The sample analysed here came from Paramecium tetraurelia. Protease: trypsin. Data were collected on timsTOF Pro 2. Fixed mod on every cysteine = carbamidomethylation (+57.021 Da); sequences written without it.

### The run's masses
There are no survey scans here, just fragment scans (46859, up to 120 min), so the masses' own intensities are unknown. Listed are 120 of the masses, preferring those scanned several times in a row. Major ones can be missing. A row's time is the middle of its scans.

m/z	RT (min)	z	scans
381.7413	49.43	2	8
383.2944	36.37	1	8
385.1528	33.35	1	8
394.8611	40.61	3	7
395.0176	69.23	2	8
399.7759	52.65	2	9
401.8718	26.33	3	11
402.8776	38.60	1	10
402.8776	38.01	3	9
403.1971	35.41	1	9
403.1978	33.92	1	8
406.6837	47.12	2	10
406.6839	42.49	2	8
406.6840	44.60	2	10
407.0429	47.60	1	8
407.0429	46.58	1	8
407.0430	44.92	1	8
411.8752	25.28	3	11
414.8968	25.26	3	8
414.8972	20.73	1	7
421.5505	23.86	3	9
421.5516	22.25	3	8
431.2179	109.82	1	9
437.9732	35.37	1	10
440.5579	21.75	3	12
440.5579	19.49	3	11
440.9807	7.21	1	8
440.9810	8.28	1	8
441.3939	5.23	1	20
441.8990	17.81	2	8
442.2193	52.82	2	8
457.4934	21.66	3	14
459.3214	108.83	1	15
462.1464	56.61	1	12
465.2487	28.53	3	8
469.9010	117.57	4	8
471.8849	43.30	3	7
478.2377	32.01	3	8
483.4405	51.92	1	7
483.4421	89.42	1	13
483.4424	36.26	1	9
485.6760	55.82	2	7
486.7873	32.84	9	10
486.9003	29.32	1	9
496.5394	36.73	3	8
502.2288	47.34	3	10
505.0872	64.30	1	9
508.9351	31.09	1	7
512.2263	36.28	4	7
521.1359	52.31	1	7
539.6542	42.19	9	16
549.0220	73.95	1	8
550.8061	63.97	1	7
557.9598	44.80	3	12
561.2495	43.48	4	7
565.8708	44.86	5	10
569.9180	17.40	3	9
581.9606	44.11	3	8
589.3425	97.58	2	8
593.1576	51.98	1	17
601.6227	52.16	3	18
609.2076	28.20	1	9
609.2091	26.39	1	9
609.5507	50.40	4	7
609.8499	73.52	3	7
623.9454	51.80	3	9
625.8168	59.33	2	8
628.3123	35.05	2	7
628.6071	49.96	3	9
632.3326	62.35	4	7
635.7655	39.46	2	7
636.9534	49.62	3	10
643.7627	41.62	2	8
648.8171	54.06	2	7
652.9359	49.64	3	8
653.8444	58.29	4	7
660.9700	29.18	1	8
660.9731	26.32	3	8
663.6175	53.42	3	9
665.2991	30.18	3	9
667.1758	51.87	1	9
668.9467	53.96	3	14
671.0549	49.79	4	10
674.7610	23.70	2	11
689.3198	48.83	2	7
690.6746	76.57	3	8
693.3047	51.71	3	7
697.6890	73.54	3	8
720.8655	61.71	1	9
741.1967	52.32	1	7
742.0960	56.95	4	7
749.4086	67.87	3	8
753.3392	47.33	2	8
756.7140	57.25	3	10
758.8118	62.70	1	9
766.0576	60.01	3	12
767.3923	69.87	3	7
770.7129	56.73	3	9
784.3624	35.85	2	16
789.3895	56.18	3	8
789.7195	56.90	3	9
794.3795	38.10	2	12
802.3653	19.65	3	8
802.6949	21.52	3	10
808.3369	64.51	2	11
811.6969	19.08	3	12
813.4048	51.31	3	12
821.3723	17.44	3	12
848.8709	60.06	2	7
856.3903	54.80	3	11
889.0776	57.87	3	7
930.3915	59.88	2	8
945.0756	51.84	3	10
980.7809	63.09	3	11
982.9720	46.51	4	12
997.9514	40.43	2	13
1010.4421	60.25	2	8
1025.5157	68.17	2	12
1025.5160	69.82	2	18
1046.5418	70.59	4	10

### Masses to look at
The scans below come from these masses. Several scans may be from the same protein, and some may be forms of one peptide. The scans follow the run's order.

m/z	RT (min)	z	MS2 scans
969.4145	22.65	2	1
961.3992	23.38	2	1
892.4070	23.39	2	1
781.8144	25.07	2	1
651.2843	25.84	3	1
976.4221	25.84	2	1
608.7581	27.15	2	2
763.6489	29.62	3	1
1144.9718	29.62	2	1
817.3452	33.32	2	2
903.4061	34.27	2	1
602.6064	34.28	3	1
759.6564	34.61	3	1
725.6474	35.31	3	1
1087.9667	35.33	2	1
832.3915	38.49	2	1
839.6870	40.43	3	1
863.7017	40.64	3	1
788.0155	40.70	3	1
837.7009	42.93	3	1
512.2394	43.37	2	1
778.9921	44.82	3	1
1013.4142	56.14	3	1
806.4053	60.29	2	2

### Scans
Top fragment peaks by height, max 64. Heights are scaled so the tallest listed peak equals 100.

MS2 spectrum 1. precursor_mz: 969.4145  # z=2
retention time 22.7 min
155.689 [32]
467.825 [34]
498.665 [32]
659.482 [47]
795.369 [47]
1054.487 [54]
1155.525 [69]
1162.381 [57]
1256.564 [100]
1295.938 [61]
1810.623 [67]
Candidates, best first:
- AACTDYTTSTACGTSTAAK (prob. 0.60)
Source protein: 51A surface protein (Q94710), if the peptide is right
Ions assigned: 795.369 y8+, 1054.487 y11+, 1155.525 y12+, 1256.564 y13+

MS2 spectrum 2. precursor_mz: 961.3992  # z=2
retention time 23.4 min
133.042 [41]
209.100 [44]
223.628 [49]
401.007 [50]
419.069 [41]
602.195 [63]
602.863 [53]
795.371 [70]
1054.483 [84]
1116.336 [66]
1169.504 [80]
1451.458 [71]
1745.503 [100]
Candidates, best first:
- AACTDYADSTACGTSTAAK (prob. 0.60)
Source protein: 51A surface protein (Q94710), if the peptide is right
Ions assigned: 795.371 y8+, 1054.483 y11+, 1169.504 y12+, 133.042 immonium C(cam)

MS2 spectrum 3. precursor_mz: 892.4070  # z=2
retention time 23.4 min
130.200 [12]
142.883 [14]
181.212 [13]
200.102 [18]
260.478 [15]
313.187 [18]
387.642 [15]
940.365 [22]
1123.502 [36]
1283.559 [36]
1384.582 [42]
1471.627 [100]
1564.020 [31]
Candidates, best first:
- QAISTCTTNGTNCVTR (prob. 0.90)
Source protein: 51A surface protein (Q94710)
Ions assigned: 1123.502 y10+, 1283.559 y11+, 1384.582 y12+, 1471.627 y13+, 200.102 b2+, 313.187 b3+

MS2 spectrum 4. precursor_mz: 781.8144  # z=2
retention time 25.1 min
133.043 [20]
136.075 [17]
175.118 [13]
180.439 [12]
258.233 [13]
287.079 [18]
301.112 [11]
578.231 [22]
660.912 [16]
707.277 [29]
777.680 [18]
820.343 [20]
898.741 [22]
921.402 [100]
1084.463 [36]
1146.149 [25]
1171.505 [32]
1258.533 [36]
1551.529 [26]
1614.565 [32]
Candidates, best first:
- GSCSSYTIEDQCR (prob. 0.99)
Source protein: 51A surface protein (Q94710)
Ions assigned: 175.118 y1+, 578.231 y4+, 707.277 y5+, 921.402 y7+, 1084.463 y8+, 1171.505 y9+, 1258.533 y10+, 287.079 b3-H2O+, 133.043 immonium C(cam), 136.075 immonium Y

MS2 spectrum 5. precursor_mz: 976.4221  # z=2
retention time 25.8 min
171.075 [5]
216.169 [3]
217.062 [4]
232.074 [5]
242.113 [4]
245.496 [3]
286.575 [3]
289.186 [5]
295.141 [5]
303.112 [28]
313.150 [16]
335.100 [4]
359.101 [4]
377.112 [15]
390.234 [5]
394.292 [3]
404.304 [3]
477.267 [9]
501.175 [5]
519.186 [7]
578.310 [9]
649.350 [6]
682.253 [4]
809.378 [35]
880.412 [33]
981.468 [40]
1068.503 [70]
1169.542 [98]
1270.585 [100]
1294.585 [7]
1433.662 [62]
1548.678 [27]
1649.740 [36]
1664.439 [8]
Candidates, best first:
- AACTDYTTSTACATSTAAK (prob. 0.99)
Source protein: 51A surface protein (Q94710)
Ions assigned: 289.186 y3+, 390.234 y4+, 477.267 y5+, 578.310 y6+, 649.350 y7+, 809.378 y8+, 880.412 y9+, 981.468 y10+, 1068.503 y11+, 1169.542 y12+, 1270.585 y13+, 1433.662 y14+, 1548.678 y15+, 1649.740 y16+, 303.112 b3+, 519.186 b5+, 682.253 b6+, 501.175 b5-H2O+, 232.074 int. AC, 359.101 int. CTD-H2O, 377.112 int. CTD

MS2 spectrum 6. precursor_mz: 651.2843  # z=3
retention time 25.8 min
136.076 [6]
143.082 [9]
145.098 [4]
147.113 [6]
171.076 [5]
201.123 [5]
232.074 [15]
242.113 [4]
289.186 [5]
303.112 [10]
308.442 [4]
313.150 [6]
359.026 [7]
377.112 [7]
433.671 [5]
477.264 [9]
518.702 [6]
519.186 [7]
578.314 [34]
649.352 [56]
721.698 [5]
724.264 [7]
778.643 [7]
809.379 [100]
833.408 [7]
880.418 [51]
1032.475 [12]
The same neutral mass as scan 5, in a different charge state and at about the same time. The peaks in common include scan 5's b3+, b5+, y3+, y5+, y6+, y7+, y8+ and y9+.
Candidates, best first:
- AACTDYTTSTACATSTAAK (prob. 0.99)
Source protein: 51A surface protein (Q94710)
Ions assigned: 147.113 y1+, 289.186 y3+, 145.098 y3++, 477.264 y5+, 578.314 y6+, 649.352 y7+, 809.379 y8+, 880.418 y9+, 143.082 b2+, 303.112 b3+, 519.186 b5+, 201.123 y2-NH3+, 232.074 int. AC, 377.112 int. CTD, 136.076 immonium Y

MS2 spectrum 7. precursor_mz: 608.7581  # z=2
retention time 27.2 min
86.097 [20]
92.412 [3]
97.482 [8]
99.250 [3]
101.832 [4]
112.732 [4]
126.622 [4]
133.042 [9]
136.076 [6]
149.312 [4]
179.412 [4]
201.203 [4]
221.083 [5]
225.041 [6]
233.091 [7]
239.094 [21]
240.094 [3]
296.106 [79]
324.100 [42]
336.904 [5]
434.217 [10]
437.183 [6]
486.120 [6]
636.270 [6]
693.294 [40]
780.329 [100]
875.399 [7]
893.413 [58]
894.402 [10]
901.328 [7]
Candidates, best first:
- CYLSGSDCVR (prob. 0.99)
Source protein: 51A surface protein (Q94710)
Ions assigned: 434.217 y3+, 636.270 y5+, 693.294 y6+, 780.329 y7+, 893.413 y8+, 324.100 b2+, 437.183 b3+, 875.399 y8-H2O+, 133.042 a1+, 296.106 a2+, 86.097 immonium L/I, 136.076 immonium Y

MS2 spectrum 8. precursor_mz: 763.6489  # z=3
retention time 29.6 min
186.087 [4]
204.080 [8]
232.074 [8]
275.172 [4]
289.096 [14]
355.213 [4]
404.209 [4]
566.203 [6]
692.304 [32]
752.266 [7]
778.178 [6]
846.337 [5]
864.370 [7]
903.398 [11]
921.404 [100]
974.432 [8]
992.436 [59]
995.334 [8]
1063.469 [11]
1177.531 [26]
Candidates, best first:
- CAGYNADCTVNAAGTACQEQK (prob. 0.99)
Source protein: 51A surface protein (Q94710)
Ions assigned: 275.172 y2+, 404.209 y3+, 692.304 y5+, 921.404 y8+, 992.436 y9+, 1063.469 y10+, 1177.531 y11+, 232.074 b2+, 289.096 b3+, 566.203 b5+, 752.266 b7+, 903.398 y8-H2O+, 974.432 y9-H2O+, 995.334 b9-H2O+, 204.080 a2+, 186.087 int. NA

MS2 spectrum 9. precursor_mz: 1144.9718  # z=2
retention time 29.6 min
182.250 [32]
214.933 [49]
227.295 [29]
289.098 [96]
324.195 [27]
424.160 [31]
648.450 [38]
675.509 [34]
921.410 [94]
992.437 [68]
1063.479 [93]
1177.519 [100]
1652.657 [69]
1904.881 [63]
Same neutral mass as scan 8, in a different charge state and at about the same time. The peaks in common include that scan's b3+, y8+, y9+, y10+ and y11+.
Candidates, best first:
- CAGYNADCTVNAAGTACQEQK (prob. 0.90)
Source protein: 51A surface protein (Q94710)
Ions assigned: 921.410 y8+, 992.437 y9+, 1063.479 y10+, 1177.519 y11+, 289.098 b3+

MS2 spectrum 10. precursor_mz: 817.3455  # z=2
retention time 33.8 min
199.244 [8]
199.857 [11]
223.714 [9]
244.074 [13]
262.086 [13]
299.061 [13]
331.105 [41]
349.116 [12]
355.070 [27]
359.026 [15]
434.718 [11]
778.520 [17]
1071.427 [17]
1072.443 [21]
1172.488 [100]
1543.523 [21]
Candidates, best first:
- CTSITDGTTCQDFK (prob. 0.90)
Source protein: 51A surface protein (Q94710)
Ions assigned: 1071.427 y9+, 1172.488 y10+, 262.086 b2+, 349.116 b3+, 244.074 b2-H2O+, 331.105 b3-H2O+

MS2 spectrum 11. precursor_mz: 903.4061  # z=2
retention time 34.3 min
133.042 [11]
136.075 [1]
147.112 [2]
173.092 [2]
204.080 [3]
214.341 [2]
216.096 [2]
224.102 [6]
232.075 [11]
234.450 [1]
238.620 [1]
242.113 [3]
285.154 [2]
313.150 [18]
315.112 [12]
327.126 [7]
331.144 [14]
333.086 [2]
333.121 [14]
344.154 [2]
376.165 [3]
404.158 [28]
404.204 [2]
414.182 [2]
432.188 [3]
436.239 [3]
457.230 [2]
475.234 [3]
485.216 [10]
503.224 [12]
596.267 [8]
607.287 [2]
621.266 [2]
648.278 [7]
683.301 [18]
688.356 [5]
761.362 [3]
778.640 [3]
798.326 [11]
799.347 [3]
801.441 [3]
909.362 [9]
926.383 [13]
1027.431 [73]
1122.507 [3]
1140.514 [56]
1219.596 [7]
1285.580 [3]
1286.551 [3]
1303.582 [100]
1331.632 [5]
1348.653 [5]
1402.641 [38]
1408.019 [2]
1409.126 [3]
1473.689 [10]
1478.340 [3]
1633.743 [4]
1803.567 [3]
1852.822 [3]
Candidates, best first:
- ATCAVYLTQDSCTTSK (prob. 0.99)
Source protein: 51A surface protein (Q94710)
Ions assigned: 147.112 y1+, 436.239 y4+, 596.267 y5+, 683.301 y6+, 798.326 y7+, 926.383 y8+, 1027.431 y9+, 1140.514 y10+, 1303.582 y11+, 1402.641 y12+, 1473.689 y13+, 173.092 b2+, 333.121 b3+, 404.158 b4+, 503.224 b5+, 909.362 y8-NH3+, 1122.507 y10-H2O+, 1285.580 y11-H2O+, 1286.551 y11-NH3+, 315.112 b3-H2O+, 485.216 b5-H2O+, 648.278 b6-H2O+, 761.362 b7-H2O+, 376.165 a4+, 475.234 a5+, 204.080 int. CA-CO, 232.075 int. CA, 331.144 int. CAV, 432.188 int. TCAV, 133.042 immonium C(cam), 136.075 immonium Y

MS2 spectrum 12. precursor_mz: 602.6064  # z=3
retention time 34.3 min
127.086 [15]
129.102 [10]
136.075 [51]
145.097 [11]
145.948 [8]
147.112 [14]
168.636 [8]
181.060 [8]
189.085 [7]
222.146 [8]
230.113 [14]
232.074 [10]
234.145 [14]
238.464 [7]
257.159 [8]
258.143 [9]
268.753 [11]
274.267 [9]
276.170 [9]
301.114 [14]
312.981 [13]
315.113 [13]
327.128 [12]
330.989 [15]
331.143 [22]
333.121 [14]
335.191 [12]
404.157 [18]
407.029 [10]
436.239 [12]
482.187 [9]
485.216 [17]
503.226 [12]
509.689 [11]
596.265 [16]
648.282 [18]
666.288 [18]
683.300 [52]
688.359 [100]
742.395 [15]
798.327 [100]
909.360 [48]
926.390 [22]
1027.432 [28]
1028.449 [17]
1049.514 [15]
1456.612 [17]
The same neutral mass as scan 11, at another charge and at about the same time. Shared peaks include scan 11's b5+, y1+, y4+, y5+, y6+, y7+, y8+ and y9+.
Candidates, best first:
- ATCAVYLTQDSCTTSK (prob. 0.99)
Source protein: 51A surface protein (Q94710)
Ions assigned: 147.112 y1+, 234.145 y2+, 335.191 y3+, 436.239 y4+, 596.265 y5+, 683.300 y6+, 798.327 y7+, 926.390 y8+, 1027.432 y9+, 333.121 b3+, 404.157 b4+, 503.226 b5+, 666.288 b6+, 129.102 y1-H2O+, 909.360 y8-NH3+, 315.113 b3-H2O+, 485.216 b5-H2O+, 648.282 b6-H2O+, 145.097 a2+, 189.085 int. TS, 230.113 int. TQ, 232.074 int. CA, 331.143 int. CAV, 136.075 immonium Y

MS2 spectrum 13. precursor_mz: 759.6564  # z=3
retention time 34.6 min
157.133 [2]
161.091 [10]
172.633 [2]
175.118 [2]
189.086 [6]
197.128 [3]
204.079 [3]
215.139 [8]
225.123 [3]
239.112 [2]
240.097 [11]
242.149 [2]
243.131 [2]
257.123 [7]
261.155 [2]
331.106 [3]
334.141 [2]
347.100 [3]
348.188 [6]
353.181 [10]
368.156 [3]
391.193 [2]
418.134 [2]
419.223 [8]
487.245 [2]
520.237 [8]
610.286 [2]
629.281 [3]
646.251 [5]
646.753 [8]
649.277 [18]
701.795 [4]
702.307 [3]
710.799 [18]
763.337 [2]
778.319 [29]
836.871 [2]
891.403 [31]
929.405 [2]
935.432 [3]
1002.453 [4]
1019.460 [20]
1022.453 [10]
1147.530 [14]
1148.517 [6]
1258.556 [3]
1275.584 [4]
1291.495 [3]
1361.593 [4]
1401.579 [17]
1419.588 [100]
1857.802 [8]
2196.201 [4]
Candidates, best first:
- TSCADAFYTTHSDCQIASNK (prob. 0.90)
Source protein: 51A surface protein (Q94710)
Ions assigned: 261.155 y2+, 348.188 y3+, 419.223 y4+, 1022.453 y9+, 1857.802 y16+, 929.405 y16++, 189.086 b2+, 331.106 b3-H2O+, 161.091 a2+

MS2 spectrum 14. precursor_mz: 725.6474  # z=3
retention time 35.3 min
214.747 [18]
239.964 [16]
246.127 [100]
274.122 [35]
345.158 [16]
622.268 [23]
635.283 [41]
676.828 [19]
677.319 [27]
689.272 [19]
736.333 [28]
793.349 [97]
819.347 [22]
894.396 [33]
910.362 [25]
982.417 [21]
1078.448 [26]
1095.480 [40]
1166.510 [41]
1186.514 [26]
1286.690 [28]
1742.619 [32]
Candidates, best first:
- CIAYNAGCVANSTGTACQEK (prob. 0.99)
Source protein: 51A surface protein (Q94710)
Ions assigned: 635.283 y5+, 736.333 y6+, 793.349 y7+, 894.396 y8+, 1095.480 y10+, 1166.510 y11+, 274.122 b2+, 345.158 b3+, 622.268 b5+, 910.362 b8+, 1078.448 y10-NH3+, 246.127 a2+

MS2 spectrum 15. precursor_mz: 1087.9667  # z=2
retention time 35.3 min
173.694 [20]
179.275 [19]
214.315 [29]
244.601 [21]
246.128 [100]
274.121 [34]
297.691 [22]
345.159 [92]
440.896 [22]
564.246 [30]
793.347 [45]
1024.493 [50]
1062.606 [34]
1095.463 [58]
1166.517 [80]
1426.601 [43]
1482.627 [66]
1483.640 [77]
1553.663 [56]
Same neutral mass as scan 14, at another charge and at about the same time. Shared peaks include scan 14's b2+, b3+, y7+, y10+ and y11+.
Candidates, best first:
- CIAYNAGCVANSTGTACQEK (prob. 0.90)
Source protein: 51A surface protein (Q94710)
Ions assigned: 564.246 y4+, 793.347 y7+, 1095.463 y10+, 1166.517 y11+, 1482.627 y14+, 1553.663 y15+, 274.121 b2+, 345.159 b3+, 246.128 a2+, 1483.640 y14+ isotope

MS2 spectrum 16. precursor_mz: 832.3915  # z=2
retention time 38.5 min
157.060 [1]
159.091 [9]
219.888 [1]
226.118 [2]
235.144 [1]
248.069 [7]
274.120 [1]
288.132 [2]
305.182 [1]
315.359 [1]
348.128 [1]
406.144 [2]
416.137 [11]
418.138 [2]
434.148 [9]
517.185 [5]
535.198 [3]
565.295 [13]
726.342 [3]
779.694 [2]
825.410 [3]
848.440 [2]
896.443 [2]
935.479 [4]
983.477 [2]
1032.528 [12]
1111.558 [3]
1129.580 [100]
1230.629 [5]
Candidates, best first:
- CSWTPPSGSGATAVASK (prob. 0.90)
Source protein: 51A surface protein (Q94710)
Ions assigned: 305.182 y3+, 848.440 y10+, 935.479 y11+, 1032.528 y12+, 1129.580 y13+, 565.295 y13++, 1230.629 y14+, 248.069 b2+, 434.148 b3+, 535.198 b4+, 416.137 b3-H2O+, 517.185 b4-H2O+, 274.120 int. SW, 288.132 int. WT, 159.091 immonium W

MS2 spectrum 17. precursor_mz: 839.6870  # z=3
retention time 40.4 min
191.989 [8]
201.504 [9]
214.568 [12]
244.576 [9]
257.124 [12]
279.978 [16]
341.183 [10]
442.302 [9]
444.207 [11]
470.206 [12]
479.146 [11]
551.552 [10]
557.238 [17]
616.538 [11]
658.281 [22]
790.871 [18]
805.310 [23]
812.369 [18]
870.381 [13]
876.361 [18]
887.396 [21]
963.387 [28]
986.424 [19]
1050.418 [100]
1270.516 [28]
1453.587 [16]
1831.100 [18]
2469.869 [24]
Candidates, best first:
- TACVQQQALCSGYSSAM(ox)TSCYK (prob. 0.90)
Source protein: 51A surface protein (Q94710)
Ions assigned: 470.206 y3+, 557.238 y4+, 658.281 y5+, 805.310 y6+, 876.361 y7+, 963.387 y8+, 1050.418 y9+, 1270.516 y11+, 887.396 b8+, 986.424 y9-CH4SO+, 870.381 b8-NH3+, 257.124 int. QQ

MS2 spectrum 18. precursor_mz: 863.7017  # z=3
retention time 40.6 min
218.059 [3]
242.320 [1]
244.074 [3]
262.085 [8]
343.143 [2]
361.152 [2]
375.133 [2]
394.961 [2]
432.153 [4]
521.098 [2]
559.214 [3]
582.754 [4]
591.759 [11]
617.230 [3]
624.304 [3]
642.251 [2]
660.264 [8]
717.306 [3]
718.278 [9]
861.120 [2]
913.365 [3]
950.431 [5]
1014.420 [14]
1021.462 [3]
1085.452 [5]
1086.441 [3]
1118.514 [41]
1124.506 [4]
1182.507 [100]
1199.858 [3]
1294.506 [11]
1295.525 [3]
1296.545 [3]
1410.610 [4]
Candidates, best first:
- CTVSETGQGCVDIPATCETM(ox)TQK (prob. 0.90)
Source protein: 51A surface protein (Q94710)
Ions assigned: 624.304 y5+, 913.365 y7+, 1014.420 y8+, 1085.452 y9+, 1182.507 y10+, 591.759 y10++, 1410.610 y12+, 262.085 b2+, 361.152 b3+, 1294.506 b12+, 1021.462 y9-CH4SO+, 1118.514 y10-CH4SO+, 582.754 y10-H2O++, 244.074 b2-H2O+, 343.143 b3-H2O+, 559.214 b5-H2O+, 660.264 b6-H2O+, 218.059 int. GC, 375.133 int. CVD, 432.153 int. GCVD

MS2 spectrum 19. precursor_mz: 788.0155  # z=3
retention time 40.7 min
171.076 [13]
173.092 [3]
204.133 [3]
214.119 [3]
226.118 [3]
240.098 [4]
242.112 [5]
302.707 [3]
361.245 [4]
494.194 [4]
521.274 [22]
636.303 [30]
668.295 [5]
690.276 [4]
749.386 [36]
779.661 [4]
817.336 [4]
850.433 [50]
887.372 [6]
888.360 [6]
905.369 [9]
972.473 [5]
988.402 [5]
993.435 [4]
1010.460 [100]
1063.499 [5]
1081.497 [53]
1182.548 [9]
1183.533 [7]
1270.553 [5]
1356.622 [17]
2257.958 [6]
Candidates, best first:
- VGCTNTNSATSSTACTLDCTLK (prob. 0.90)
Source protein: 51A surface protein (Q94710)
Ions assigned: 361.245 y3+, 521.274 y4+, 636.303 y5+, 749.386 y6+, 850.433 y7+, 1010.460 y8+, 1081.497 y9+, 1182.548 y10+, 1356.622 y12+, 905.369 b9+, 993.435 y8-NH3+, 1063.499 y9-H2O+, 887.372 b9-H2O+, 888.360 b9-NH3+, 988.402 b10-H2O+, 173.092 int. AT

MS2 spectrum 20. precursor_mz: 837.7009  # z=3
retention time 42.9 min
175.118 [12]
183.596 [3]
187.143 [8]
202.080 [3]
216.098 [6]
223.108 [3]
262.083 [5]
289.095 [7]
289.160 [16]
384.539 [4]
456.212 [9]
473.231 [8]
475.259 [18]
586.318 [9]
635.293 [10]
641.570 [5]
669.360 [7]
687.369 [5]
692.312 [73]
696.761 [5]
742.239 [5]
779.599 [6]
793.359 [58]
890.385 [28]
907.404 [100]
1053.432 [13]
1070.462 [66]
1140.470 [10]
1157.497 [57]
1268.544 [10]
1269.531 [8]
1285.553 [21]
Candidates, best first:
- ITGSNLTYDTCQSYNTGCSVNR (prob. 0.99)
Source protein: 51A surface protein (Q94710)
Ions assigned: 175.118 y1+, 289.160 y2+, 475.259 y4+, 635.293 y5+, 692.312 y6+, 793.359 y7+, 907.404 y8+, 1070.462 y9+, 1157.497 y10+, 1285.553 y11+, 473.231 b5+, 586.318 b6+, 687.369 b7+, 890.385 y8-NH3+, 1053.432 y9-NH3+, 1140.470 y10-NH3+, 1268.544 y11-NH3+, 456.212 b5-NH3+, 669.360 b7-H2O+, 187.143 a2+, 202.080 int. SN, 216.098 int. QS, 262.083 int. TC, 289.095 int. CQ

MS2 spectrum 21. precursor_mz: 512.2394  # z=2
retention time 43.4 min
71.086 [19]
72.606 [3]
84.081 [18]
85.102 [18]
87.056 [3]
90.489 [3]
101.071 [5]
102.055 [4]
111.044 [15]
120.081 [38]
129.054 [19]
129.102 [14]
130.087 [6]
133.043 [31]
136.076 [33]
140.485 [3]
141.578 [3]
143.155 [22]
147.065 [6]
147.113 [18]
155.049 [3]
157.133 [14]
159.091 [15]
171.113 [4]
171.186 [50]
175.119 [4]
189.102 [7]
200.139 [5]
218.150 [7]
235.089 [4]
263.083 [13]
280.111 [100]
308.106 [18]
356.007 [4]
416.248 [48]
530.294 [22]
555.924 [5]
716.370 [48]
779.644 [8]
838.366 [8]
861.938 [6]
Candidates, best first:
- CFWNPTAK (prob. 0.99)
Source protein: 51A surface protein (Q94710)
Ions assigned: 147.113 y1+, 218.150 y2+, 416.248 y4+, 530.294 y5+, 716.370 y6+, 308.106 b2+, 129.102 y1-H2O+, 130.087 y1-NH3+, 200.139 y2-H2O+, 133.043 a1+, 280.111 a2+, 84.081 immonium K-NH3, 87.056 immonium N, 120.081 immonium F, 159.091 immonium W

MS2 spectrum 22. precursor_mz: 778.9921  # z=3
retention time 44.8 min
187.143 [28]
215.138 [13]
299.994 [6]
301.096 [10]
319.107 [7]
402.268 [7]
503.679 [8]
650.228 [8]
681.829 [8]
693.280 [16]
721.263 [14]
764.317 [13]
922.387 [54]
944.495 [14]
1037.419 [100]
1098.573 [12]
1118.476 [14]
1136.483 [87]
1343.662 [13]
Candidates, best first:
- CSAYNAACTSLVDGTACQEEK (prob. 0.90)
Source protein: 51A surface protein (Q94710)
Ions assigned: 693.280 y5+, 764.317 y6+, 922.387 y8+, 1037.419 y9+, 1136.483 y10+, 319.107 b3+, 1118.476 y10-H2O+, 301.096 b3-H2O+, 650.228 b6-NH3+, 721.263 b7-NH3+

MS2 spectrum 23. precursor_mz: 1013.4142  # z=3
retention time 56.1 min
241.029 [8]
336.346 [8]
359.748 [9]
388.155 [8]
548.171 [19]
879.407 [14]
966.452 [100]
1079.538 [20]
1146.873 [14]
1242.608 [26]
Candidates, best first:
- SCDNAPDSTATADDCNTYLSGCTLDSVK (prob. 0.60)
Source protein: 51A surface protein (Q94710), if the peptide is right
Ions assigned: 879.407 y8+, 966.452 y9+, 1079.538 y10+, 1242.608 y11+, 548.171 b5+

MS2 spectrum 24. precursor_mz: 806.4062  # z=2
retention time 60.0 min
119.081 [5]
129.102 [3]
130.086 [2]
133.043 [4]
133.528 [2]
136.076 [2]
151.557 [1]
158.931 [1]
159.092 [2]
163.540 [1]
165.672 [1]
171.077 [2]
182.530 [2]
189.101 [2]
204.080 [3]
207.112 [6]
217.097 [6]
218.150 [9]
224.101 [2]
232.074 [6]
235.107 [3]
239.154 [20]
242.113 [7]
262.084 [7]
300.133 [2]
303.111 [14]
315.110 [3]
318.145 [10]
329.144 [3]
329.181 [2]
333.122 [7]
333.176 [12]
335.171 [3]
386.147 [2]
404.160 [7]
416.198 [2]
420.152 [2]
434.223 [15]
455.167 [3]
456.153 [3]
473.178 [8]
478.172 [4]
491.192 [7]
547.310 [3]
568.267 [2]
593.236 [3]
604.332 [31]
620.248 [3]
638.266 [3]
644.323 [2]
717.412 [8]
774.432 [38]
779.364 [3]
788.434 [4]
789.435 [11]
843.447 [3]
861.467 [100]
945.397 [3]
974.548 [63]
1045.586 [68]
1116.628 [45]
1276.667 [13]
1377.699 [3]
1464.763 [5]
Candidates, best first:
- FSTCAAISGIGLTDAK (prob. 0.99)
Source protein: 51A surface protein (Q94710)
Ions assigned: 218.150 y2+, 333.176 y3+, 434.223 y4+, 547.310 y5+, 604.332 y6+, 717.412 y7+, 774.432 y8+, 861.467 y9+, 974.548 y10+, 1045.586 y11+, 1116.628 y12+, 1276.667 y13+, 1377.699 y14+, 235.107 b2+, 638.266 b6+, 129.102 y1-H2O+, 130.086 y1-NH3+, 843.447 y9-H2O+, 217.097 b2-H2O+, 318.145 b3-H2O+, 478.172 b4-H2O+, 620.248 b6-H2O+, 207.112 a2+, 204.080 int. CA-CO, 232.074 int. CA, 262.084 int. TC, 303.111 int. CAA, 315.110 int. TCA-H2O, 329.181 int. AISG, 333.122 int. TCA, 404.160 int. TCAA, 416.198 int. CAAI, 420.152 int. STCA, 133.043 immonium C(cam)

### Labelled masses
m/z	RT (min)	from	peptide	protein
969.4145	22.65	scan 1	AACTDYTTSTACGTSTAAK (uncertain)	51A surface protein (Q94710), if the peptide is right
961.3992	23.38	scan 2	AACTDYADSTACGTSTAAK (uncertain)	51A surface protein (Q94710), if the peptide is right
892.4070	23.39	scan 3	QAISTCTTNGTNCVTR	51A surface protein (Q94710)
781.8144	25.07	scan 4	GSCSSYTIEDQCR	51A surface protein (Q94710)
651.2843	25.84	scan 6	AACTDYTTSTACATSTAAK	51A surface protein (Q94710)
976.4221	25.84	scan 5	AACTDYTTSTACATSTAAK	51A surface protein (Q94710)
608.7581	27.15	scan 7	CYLSGSDCVR	51A surface protein (Q94710)
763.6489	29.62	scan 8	CAGYNADCTVNAAGTACQEQK	51A surface protein (Q94710)
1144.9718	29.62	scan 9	CAGYNADCTVNAAGTACQEQK	51A surface protein (Q94710)
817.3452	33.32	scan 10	CTSITDGTTCQDFK	51A surface protein (Q94710)
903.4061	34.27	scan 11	ATCAVYLTQDSCTTSK	51A surface protein (Q94710)
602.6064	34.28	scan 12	ATCAVYLTQDSCTTSK	51A surface protein (Q94710)
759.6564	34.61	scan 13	TSCADAFYTTHSDCQIASNK	51A surface protein (Q94710)
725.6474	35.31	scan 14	CIAYNAGCVANSTGTACQEK	51A surface protein (Q94710)
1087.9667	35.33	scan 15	CIAYNAGCVANSTGTACQEK	51A surface protein (Q94710)
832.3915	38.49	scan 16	CSWTPPSGSGATAVASK	51A surface protein (Q94710)
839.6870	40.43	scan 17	TACVQQQALCSGYSSAM(ox)TSCYK	51A surface protein (Q94710)
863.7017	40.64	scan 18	CTVSETGQGCVDIPATCETM(ox)TQK	51A surface protein (Q94710)
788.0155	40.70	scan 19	VGCTNTNSATSSTACTLDCTLK	51A surface protein (Q94710)
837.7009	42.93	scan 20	ITGSNLTYDTCQSYNTGCSVNR	51A surface protein (Q94710)
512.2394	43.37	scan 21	CFWNPTAK	51A surface protein (Q94710)
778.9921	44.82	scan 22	CSAYNAACTSLVDGTACQEEK	51A surface protein (Q94710)
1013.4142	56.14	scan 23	SCDNAPDSTATADDCNTYLSGCTLDSVK (uncertain)	51A surface protein (Q94710), if the peptide is right
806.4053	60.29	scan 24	FSTCAAISGIGLTDAK	51A surface protein (Q94710)

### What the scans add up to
- Scans 3, 4, 5, 6, 7, 8, 9, 10, 11, 12, 13, 14, 15, 16, 17, 18, 19, 20, 21, 22 and 24: 17 peptides of 51A surface protein (Q94710). These scans cover residues 925-946, 1071-1133, 1192-1210, 1241-1260, 1455-1475, 1530-1543, 1584-1605, 1608-1629, 1806-1813, 1861-1873, 2000-2022, 2090-2105, 2354-2373 and 2591-2607 of its 2717 residues. Scans 1, 2 and 23 may belong here too.